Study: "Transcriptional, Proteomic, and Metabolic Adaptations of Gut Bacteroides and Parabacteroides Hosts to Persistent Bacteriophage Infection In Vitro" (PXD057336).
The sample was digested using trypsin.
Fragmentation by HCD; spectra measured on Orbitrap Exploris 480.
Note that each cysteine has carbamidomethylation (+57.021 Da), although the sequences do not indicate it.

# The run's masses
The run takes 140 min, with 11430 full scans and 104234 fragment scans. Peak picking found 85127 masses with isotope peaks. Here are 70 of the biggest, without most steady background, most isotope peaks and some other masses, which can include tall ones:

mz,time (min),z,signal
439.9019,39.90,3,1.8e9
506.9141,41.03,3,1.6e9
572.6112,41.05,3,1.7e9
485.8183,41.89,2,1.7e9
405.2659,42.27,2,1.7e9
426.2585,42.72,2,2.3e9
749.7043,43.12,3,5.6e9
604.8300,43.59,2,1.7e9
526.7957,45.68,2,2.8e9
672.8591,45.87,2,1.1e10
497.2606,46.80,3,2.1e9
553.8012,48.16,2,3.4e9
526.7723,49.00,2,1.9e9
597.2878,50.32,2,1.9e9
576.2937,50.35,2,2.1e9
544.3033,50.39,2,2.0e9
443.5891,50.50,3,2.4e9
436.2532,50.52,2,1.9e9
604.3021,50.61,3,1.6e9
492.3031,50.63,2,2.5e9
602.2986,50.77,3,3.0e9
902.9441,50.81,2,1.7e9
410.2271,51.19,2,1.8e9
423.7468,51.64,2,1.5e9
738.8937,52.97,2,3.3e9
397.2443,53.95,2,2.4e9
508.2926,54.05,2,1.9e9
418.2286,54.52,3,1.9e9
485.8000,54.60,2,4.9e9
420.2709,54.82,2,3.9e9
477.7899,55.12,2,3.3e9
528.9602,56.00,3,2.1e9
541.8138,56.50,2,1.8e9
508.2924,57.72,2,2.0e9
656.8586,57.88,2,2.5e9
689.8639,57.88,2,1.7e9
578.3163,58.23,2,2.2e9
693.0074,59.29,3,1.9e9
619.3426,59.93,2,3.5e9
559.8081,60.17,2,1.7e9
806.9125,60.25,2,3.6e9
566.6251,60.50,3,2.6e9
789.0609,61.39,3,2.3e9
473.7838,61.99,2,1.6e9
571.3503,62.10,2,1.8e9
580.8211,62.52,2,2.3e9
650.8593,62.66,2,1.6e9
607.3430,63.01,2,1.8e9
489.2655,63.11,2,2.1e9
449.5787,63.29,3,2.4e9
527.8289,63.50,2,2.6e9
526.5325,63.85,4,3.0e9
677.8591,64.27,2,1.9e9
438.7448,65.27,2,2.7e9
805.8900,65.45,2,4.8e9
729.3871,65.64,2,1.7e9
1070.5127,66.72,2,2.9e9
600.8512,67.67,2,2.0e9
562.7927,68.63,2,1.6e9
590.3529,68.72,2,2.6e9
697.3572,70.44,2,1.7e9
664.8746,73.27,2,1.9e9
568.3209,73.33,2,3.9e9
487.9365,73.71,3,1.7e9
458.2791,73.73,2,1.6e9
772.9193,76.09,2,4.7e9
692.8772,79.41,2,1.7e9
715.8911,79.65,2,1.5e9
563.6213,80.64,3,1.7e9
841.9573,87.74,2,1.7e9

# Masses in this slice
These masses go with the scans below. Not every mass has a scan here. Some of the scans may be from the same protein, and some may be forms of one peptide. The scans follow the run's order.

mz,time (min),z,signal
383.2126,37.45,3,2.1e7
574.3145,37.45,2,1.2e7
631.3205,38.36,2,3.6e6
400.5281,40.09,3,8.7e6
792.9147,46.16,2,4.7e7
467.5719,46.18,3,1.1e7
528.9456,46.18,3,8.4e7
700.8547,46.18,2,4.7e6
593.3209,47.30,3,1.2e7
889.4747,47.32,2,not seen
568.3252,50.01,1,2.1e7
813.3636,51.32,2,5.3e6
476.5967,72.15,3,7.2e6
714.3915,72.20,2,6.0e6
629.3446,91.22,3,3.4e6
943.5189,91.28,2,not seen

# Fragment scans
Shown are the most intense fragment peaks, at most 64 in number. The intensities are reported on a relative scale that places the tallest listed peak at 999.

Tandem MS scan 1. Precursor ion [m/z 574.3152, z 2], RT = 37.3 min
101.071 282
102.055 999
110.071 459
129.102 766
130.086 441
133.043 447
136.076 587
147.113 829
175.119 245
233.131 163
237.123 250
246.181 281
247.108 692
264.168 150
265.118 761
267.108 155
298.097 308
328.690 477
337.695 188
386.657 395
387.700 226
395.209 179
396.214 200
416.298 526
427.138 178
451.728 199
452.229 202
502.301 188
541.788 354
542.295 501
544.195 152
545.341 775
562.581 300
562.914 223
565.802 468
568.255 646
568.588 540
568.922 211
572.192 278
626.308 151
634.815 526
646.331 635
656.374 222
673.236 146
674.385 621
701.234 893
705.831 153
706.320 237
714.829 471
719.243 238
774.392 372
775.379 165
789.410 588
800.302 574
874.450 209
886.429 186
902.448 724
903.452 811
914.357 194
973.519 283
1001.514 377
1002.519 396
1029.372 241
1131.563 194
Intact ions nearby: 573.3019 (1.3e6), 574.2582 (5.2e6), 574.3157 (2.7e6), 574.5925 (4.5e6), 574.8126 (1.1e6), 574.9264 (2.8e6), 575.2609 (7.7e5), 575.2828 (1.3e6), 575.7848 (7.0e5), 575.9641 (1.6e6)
Putative peptide: IRNFDQQVK - 0.90
Interpreted peaks: 101.07 Imm-Q, 129.10 y1-H2O, 130.09 y1-NH3, 147.11 y1, 246.18 y2, 387.70 b6(2+), 451.73 b7(2+), 452.23 b7(2+) 13C, 502.30 y4, 565.80 parent-NH3(2+), 646.33 b5, 774.39 b6, 874.45 a7, 902.45 b7, 973.52 a8, 1001.51 b8
Apparently also in the isolation window: EYCHEVNDEELRK [z=3] - 416.30 y3, 545.34 y4, 674.39 y5, 719.24 b5, 789.41 y6, 903.45 y7, 1002.52 y8, 1131.56 y9

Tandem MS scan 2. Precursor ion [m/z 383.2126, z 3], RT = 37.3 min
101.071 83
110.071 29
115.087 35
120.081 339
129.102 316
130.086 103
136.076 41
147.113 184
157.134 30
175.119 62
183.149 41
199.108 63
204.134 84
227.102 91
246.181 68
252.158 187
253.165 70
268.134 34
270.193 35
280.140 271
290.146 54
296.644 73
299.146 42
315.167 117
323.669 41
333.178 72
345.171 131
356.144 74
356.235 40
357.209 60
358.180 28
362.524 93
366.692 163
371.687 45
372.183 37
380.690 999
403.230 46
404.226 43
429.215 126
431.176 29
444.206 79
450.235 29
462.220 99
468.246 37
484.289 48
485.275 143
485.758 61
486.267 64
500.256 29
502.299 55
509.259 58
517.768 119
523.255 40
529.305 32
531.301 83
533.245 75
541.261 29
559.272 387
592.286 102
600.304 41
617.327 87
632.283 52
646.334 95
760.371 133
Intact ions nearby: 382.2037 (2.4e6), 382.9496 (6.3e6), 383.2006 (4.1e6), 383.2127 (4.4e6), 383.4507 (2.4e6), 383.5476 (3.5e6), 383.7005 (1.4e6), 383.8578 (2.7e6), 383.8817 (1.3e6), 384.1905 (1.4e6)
The same neutral mass as scan 1, at another charge and at about the same time. Recurring here: that scan's b5, y1, y2 and y4.
Putative peptide: IRNFDQQVK - 0.99
Interpreted peaks: 101.07 Imm-Q, 120.08 Imm-F, 129.10 y1-H2O, 130.09 y1-NH3, 147.11 y1, 246.18 y2, 253.17 b2-NH3, 270.19 b2, 323.67 b5(2+), 356.24 a3, 357.21 y3-NH3, 484.29 y4-H2O, 485.28 y4-NH3, 502.30 y4, 509.26 y8-NH3(2+), 517.77 y8(2+), 531.30 b4, 533.25 internal-RNFD, 600.30 y5-NH3, 617.33 y5, 646.33 b5

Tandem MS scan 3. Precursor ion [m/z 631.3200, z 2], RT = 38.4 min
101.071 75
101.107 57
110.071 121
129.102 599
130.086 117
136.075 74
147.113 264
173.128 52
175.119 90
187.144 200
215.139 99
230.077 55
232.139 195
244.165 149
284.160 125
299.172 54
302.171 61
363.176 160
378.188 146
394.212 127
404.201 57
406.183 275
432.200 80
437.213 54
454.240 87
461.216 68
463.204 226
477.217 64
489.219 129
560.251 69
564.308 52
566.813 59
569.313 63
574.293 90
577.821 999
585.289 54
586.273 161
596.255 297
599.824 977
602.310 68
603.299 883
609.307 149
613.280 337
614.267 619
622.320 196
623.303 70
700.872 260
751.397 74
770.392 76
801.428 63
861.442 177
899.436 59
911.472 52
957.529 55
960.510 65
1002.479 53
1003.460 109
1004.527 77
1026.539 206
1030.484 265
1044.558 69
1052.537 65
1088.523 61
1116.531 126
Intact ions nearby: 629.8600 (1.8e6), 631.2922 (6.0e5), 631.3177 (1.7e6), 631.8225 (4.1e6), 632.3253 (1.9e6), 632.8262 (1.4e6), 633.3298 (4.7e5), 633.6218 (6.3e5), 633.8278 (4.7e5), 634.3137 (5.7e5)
Putative peptide: KNLRESGNMGR - 0.60
Interpreted peaks: 101.11 a1, 175.12 y1, 232.14 y2, 363.18 y3, 477.22 y4, 622.32 parent-H2O(2+), 1002.48 y9-NH3, 1116.53 y10-NH3

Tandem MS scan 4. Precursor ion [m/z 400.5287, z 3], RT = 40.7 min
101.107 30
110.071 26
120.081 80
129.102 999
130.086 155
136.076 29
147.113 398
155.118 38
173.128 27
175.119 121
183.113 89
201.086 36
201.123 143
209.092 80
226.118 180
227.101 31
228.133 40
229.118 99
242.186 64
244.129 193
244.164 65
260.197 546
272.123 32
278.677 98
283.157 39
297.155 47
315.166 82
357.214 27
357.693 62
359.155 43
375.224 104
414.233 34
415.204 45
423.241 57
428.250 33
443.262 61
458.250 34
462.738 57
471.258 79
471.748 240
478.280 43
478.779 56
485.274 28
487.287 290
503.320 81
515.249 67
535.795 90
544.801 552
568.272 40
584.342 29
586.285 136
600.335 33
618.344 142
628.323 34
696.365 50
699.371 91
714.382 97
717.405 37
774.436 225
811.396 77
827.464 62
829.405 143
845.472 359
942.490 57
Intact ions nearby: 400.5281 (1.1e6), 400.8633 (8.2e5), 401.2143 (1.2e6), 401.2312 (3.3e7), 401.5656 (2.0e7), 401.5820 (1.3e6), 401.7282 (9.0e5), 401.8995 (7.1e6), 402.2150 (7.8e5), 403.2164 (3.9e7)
Putative peptide: none found

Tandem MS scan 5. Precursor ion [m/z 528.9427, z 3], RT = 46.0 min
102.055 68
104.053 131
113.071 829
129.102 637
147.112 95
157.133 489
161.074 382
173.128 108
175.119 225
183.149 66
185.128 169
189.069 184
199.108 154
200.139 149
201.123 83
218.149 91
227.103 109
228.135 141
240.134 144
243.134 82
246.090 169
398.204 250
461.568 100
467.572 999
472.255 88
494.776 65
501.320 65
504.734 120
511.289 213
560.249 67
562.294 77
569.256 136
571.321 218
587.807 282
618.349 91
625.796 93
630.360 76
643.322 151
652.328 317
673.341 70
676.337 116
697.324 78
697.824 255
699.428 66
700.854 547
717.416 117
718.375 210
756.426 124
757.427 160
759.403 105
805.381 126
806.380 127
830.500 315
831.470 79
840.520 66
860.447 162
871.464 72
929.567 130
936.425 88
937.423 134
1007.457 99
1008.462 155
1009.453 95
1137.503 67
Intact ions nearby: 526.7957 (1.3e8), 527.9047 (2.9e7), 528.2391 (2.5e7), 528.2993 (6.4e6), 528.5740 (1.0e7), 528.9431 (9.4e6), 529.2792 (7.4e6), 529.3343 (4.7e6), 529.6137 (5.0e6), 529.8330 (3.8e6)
Putative peptide: ALPEGEKTEENVLR - 0.90
Interpreted peaks: 102.06 Imm-E, 157.13 a2, 175.12 y1, 185.13 b2, 467.57 y12(3+), 494.78 y8(2+), 587.81 y10(2+), 630.36 y5, 643.32 y11-H2O(2+), 652.33 y11(2+), 700.85 y12(2+), 759.40 y6, 860.45 y7
Apparently also in the isolation window: GMGSLEAMENGSKDR [z=3] - 189.07 b2, 246.09 b3, 562.29 y5, 676.34 y6, 805.38 y7, 936.43 y8, 1007.46 y9

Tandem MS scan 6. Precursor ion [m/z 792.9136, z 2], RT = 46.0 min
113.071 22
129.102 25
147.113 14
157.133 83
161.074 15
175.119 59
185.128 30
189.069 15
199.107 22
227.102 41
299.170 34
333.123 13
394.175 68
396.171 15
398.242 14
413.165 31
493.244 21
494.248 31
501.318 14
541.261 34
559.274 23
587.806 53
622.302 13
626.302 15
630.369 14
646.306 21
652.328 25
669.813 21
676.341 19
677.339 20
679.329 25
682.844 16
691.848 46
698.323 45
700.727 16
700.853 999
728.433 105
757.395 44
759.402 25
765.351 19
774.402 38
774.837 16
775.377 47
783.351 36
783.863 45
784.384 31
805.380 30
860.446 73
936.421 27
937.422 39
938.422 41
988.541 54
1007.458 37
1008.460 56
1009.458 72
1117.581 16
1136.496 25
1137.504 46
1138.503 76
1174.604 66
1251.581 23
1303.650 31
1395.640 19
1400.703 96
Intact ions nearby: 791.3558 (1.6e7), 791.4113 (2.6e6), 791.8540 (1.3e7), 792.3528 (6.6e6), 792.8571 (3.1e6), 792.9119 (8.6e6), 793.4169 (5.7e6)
Same neutral mass as scan 5, in a different charge state and at about the same time. Shared peaks include scan 5's b2, y1, y6, y7, y10(2+), y11(2+) and y12(2+).
Putative peptide: ALPEGEKTEENVLR - 0.99
Interpreted peaks: 157.13 a2, 175.12 y1, 185.13 b2, 199.11 internal-PE-CO, 227.10 internal-PE, 413.17 internal-PEGE, 501.32 y4, 541.26 internal-PEGEK, 587.81 y10(2+), 652.33 y11(2+), 691.85 y12-H2O(2+), 700.85 y12(2+), 757.40 y13(2+), 759.40 y6, 860.45 y7, 988.54 y8, 1117.58 y9, 1174.60 y10, 1303.65 y11, 1400.70 y12
Apparently also in the isolation window: GMGSLEAMENGSKDR [z=2] - 189.07 b2, 333.12 b4, 676.34 y6, 805.38 y7, 936.42 y8, 1007.46 y9, 1136.50 y10

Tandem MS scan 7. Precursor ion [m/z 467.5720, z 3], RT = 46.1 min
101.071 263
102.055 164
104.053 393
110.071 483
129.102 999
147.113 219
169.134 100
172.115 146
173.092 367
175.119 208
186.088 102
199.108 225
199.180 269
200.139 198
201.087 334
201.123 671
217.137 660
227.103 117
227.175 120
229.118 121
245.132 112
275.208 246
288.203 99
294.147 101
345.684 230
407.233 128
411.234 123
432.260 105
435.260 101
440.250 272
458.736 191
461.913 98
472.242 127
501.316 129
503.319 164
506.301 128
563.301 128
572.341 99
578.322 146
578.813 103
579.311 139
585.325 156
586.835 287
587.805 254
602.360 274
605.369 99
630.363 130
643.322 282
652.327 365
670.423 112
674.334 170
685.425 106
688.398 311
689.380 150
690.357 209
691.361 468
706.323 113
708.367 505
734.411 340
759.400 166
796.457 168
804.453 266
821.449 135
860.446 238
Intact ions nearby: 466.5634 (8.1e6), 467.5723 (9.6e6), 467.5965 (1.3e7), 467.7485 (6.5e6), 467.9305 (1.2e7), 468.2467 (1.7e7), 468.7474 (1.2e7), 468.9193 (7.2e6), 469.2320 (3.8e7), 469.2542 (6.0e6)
Relative to scan 5, this peptide measures about 184.11 Da lighter. The two peak together, so the shorter may have broken off the longer in the ion source. Recurring here: that scan's y1, y5, y6, y7, y10(2+) and y11(2+).
Putative peptide: PEGEKTEENVLR - 0.99
Interpreted peaks: 102.06 Imm-E, 175.12 y1, 199.11 a2, 227.10 b2, 288.20 y2, 501.32 y4, 587.81 y10(2+), 630.36 y5, 643.32 y11-H2O(2+), 652.33 y11(2+), 759.40 y6, 860.45 y7

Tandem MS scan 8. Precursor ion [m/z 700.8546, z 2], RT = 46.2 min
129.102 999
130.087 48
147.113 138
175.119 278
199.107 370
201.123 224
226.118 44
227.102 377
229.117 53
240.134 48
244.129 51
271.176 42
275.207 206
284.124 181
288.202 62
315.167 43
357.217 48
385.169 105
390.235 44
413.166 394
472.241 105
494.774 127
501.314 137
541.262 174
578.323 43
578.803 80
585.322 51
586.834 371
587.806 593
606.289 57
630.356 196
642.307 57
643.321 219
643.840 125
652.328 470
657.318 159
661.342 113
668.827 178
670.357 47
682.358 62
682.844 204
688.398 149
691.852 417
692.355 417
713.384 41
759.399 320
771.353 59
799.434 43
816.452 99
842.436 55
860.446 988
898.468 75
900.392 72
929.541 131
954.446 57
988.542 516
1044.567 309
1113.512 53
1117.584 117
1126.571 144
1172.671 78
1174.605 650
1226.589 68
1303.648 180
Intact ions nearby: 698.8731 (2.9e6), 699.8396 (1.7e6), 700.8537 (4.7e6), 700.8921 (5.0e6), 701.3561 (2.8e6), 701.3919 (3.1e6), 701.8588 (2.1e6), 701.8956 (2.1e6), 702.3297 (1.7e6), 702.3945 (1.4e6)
The same neutral mass as scan 7, at another charge and at about the same time. Shared peaks include scan 7's y1, y2, y4, y5, y6, y7, y10(2+) and y11(2+).
Putative peptide: PEGEKTEENVLR - 0.99
Interpreted peaks: 175.12 y1, 199.11 a2, 227.10 b2, 271.18 y2-NH3, 284.12 b3, 288.20 y2, 315.17 internal-GEK, 385.17 a4, 413.17 b4, 494.77 y8(2+), 501.31 y4, 541.26 b5, 578.80 y10-H2O(2+), 587.81 y10(2+), 630.36 y5, 642.31 b6, 643.32 y11-H2O(2+), 652.33 y11(2+), 691.85 parent-H2O(2+), 692.36 parent-H2O(2+) 13C, 759.40 y6, 771.35 b7, 842.44 y7-H2O, 860.45 y7, 900.39 b8, 988.54 y8, 1113.51 b10, 1117.58 y9, 1174.61 y10, 1226.59 b11, 1303.65 y11

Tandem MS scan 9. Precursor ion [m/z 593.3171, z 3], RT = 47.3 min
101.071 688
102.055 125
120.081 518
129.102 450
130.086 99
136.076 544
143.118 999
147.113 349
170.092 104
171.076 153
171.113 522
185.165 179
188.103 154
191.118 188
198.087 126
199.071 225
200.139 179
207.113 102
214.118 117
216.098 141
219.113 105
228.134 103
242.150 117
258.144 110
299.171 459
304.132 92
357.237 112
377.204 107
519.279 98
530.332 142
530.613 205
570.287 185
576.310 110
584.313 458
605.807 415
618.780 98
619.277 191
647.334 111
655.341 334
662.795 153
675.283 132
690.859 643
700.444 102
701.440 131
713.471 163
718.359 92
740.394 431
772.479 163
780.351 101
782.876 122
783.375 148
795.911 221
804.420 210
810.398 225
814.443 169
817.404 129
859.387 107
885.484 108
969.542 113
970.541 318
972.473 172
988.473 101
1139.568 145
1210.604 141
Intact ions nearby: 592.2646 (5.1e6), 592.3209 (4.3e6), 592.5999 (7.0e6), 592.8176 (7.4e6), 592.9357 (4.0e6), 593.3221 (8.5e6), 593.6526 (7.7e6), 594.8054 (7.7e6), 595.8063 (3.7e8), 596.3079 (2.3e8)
Putative peptide: GLQVAVASNKYQAATEK - 0.99
Interpreted peaks: 101.07 Imm-Q, 102.06 Imm-E, 129.10 y1-H2O, 130.09 y1-NH3, 136.08 Imm-Y, 143.12 a2, 147.11 y1, 171.11 b2, 200.14 internal-QV-CO, 228.13 internal-QV, 242.15 internal-LQ, 258.14 y2-H2O, 299.17 b3, 377.20 y3, 519.28 y5, 570.29 y10(2+), 605.81 y11(2+), 647.33 y6, 655.34 y12(2+), 690.86 y13(2+), 740.39 y14(2+), 795.91 y15-NH3(2+), 804.42 y15(2+), 810.40 y7, 1139.57 y10, 1210.60 y11

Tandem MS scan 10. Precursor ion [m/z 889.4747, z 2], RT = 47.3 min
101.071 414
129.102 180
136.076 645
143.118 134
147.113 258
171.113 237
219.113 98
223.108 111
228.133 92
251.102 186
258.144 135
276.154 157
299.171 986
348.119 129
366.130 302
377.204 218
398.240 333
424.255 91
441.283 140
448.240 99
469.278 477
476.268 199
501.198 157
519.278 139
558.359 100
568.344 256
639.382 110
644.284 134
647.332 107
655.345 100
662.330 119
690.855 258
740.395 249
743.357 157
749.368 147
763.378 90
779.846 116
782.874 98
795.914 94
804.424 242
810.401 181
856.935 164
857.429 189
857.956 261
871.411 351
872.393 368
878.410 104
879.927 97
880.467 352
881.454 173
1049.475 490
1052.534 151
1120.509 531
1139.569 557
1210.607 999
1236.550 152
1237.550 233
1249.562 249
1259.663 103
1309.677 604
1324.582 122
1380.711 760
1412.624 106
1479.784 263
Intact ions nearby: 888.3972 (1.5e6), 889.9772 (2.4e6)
Same neutral mass as scan 9, in a different charge state and at about the same time. The peaks in common include scan 9's y6, y7, y10, y11, y12(2+), y13(2+), y14(2+) and y15(2+).
Putative peptide: GLQVAVASNKYQAATEK - 0.99
Interpreted peaks: 101.07 Imm-Q, 129.10 y1-H2O, 136.08 Imm-Y, 143.12 a2, 147.11 y1, 171.11 b2, 228.13 internal-QV, 258.14 y2-H2O, 276.15 y2, 299.17 b3, 377.20 y3, 398.24 b4, 441.28 a5, 448.24 y4, 469.28 b5, 476.27 b10-NH3(2+), 519.28 y5, 568.34 b6, 639.38 b7, 647.33 y6, 655.35 y12(2+), 690.86 y13(2+), 740.40 y14(2+), 795.91 y15-NH3(2+), 804.42 y15(2+), 810.40 y7, 880.47 parent-H2O(2+), 1052.53 y9, 1139.57 y10, 1210.61 y11, 1259.66 b12, 1309.68 y12, 1380.71 y13, 1479.78 y14

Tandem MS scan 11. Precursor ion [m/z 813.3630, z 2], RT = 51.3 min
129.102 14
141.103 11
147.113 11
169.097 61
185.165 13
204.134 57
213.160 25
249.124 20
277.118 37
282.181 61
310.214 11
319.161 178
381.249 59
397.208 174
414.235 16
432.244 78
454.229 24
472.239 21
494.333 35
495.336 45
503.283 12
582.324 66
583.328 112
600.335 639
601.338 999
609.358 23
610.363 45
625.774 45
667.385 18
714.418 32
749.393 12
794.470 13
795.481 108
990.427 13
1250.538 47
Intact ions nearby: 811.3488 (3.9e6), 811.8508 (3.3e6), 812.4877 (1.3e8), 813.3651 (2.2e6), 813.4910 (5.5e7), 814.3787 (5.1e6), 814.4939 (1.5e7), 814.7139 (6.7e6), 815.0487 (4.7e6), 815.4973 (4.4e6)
Putative peptide: EFVPYYDQHNADK - 0.90
Interpreted peaks: 129.10 y1-H2O, 147.11 y1, 249.12 a2, 277.12 b2, 625.77 y10(2+), 990.43 y8, 1250.54 y10

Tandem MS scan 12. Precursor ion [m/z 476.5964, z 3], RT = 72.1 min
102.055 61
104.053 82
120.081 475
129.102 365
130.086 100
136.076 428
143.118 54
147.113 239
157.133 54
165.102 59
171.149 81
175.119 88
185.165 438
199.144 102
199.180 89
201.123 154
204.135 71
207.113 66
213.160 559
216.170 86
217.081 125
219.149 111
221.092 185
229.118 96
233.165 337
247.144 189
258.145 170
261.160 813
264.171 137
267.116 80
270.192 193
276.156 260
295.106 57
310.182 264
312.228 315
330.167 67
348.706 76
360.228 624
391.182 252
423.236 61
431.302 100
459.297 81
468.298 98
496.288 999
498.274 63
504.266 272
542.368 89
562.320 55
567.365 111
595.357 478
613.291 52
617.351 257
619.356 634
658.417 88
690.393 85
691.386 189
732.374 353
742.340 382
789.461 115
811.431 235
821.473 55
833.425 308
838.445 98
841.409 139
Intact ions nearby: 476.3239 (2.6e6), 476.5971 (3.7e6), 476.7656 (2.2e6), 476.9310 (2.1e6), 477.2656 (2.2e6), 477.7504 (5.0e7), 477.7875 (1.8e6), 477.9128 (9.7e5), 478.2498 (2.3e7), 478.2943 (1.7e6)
Putative peptide: RLPEVTDLIDEK - 0.99
Interpreted peaks: 102.06 Imm-E, 129.10 y1-H2O, 130.09 y1-NH3, 147.11 y1, 175.12 b3-H2O(2+), 258.15 y2-H2O, 270.19 b2, 276.16 y2, 330.17 internal-EVT, 348.71 b6(2+), 391.18 y3, 496.29 b4, 504.27 y4, 567.37 a5, 595.36 b5, 617.35 y5, 732.37 y6, 811.43 b7, 833.43 y7

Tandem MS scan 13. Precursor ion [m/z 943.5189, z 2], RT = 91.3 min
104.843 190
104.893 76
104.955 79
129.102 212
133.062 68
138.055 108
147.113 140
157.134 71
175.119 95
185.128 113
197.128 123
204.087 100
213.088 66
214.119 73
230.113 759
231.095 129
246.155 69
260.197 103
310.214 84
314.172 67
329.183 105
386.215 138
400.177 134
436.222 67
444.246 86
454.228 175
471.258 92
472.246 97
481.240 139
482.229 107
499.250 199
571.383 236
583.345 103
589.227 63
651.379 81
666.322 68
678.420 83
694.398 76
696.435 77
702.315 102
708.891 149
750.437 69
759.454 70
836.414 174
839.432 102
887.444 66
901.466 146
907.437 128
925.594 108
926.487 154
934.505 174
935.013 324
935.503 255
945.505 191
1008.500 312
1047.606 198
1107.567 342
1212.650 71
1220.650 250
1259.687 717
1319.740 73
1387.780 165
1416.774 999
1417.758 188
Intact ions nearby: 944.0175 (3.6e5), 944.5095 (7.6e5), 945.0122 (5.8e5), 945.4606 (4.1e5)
Putative peptide: EGVNVKPDPTVVYDILK - 0.99
Interpreted peaks: 129.10 y1-H2O, 147.11 y1, 260.20 y2, 400.18 b4, 471.26 a5, 481.24 b5-H2O, 482.23 b5-NH3, 499.25 b5, 651.38 y5, 694.40 y12(2+), 750.44 y6, 839.43 b8, 934.51 parent-H2O(2+), 935.01 parent-NH3(2+), 1047.61 y9, 1259.69 y11, 1387.78 y12

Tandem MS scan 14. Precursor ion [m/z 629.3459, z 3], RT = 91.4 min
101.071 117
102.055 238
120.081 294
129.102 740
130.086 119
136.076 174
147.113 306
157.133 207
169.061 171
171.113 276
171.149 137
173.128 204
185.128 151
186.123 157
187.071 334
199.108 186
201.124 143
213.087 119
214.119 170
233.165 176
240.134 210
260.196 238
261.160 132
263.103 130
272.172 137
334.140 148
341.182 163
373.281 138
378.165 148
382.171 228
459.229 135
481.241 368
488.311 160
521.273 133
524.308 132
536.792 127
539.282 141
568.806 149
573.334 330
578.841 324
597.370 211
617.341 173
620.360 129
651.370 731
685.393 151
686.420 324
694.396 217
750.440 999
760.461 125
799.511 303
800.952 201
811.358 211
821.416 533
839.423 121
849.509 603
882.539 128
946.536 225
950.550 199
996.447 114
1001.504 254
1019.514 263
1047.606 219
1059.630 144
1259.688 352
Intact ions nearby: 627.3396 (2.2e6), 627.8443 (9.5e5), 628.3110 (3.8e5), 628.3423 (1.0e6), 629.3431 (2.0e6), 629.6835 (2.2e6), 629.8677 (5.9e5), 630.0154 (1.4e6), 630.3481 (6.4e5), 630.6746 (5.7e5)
Same neutral mass as scan 13, in a different charge state and at about the same time. Recurring here: scan 13's b8, y1, y2, y5, y6, y9, y11 and y12(2+).
Putative peptide: EGVNVKPDPTVVYDILK - 0.99
Interpreted peaks: 102.06 a1, 129.10 y1-H2O, 130.09 y1-NH3, 136.08 Imm-Y, 147.11 y1, 169.06 b2-H2O, 173.13 internal-TV-CO, 186.12 internal-VN-CO, 187.07 b2, 201.12 internal-TV, 213.09 internal-PD, 214.12 internal-VN, 260.20 y2, 341.18 internal-KPD, 373.28 y3, 378.17 internal-VYD, 382.17 b4-H2O, 481.24 b5-H2O, 488.31 y4, 524.31 y9(2+), 568.81 b11(2+), 651.37 y5, 685.39 y12-H2O(2+), 694.40 y12(2+), 750.44 y6, 800.95 y14(2+), 821.42 b8-H2O, 839.42 b8, 849.51 y7, 950.55 y8, 1019.51 b10-H2O, 1047.61 y9, 1259.69 y11
Apparently also in the isolation window: TPLM[Oxidation]LLSTLPR [z=2] - 199.11 b2, 272.17 y2, 459.23 b4, 573.33 y5, 686.42 y6, 946.54 y8, 1059.63 y9

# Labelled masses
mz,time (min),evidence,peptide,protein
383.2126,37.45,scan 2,IRNFDQQVK,ABC transporter ATP-binding protein (A0AB37MG18)
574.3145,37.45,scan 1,IRNFDQQVK,ABC transporter ATP-binding protein (A0AB37MG18)
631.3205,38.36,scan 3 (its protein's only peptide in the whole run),KNLRESGNMGR (uncertain),"DUF3945 domain-containing protein (A0AA46YYI1), if the peptide is right (rests on one peptide)"
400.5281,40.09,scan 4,unknown,-
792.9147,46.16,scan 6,ALPEGEKTEENVLR,gph
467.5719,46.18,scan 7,PEGEKTEENVLR,gph
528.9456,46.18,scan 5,ALPEGEKTEENVLR,gph
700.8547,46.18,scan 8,PEGEKTEENVLR,gph
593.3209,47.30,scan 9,GLQVAVASNKYQAATEK,gph
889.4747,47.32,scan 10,GLQVAVASNKYQAATEK,gph
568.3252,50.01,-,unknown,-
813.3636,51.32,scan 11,EFVPYYDQHNADK,gph
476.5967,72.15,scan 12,RLPEVTDLIDEK,ABC transporter ATP-binding protein (A0AB37MG18)
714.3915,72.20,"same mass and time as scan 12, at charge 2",RLPEVTDLIDEK,ABC transporter ATP-binding protein (A0AB37MG18)
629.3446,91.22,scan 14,EGVNVKPDPTVVYDILK,gph
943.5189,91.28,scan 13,EGVNVKPDPTVVYDILK,gph

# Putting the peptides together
- Scans 1, 2 and 12: 2 peptides of ABC transporter ATP-binding protein (DWZ32_04485, A0AB37MG18, Bacteroides intestinalis). These scans cover residues 142-150 and 602-613 of its 625 residues.
- Scans 5, 6, 7, 8, 9, 10, 11, 13 and 14: 5 peptides of phosphoglycolate phosphatase (gph, A0A6N2WC27, Bacteroides intestinalis). These scans cover residues 56-69, 73-85, 103-119 and 138-154 of its 217 residues.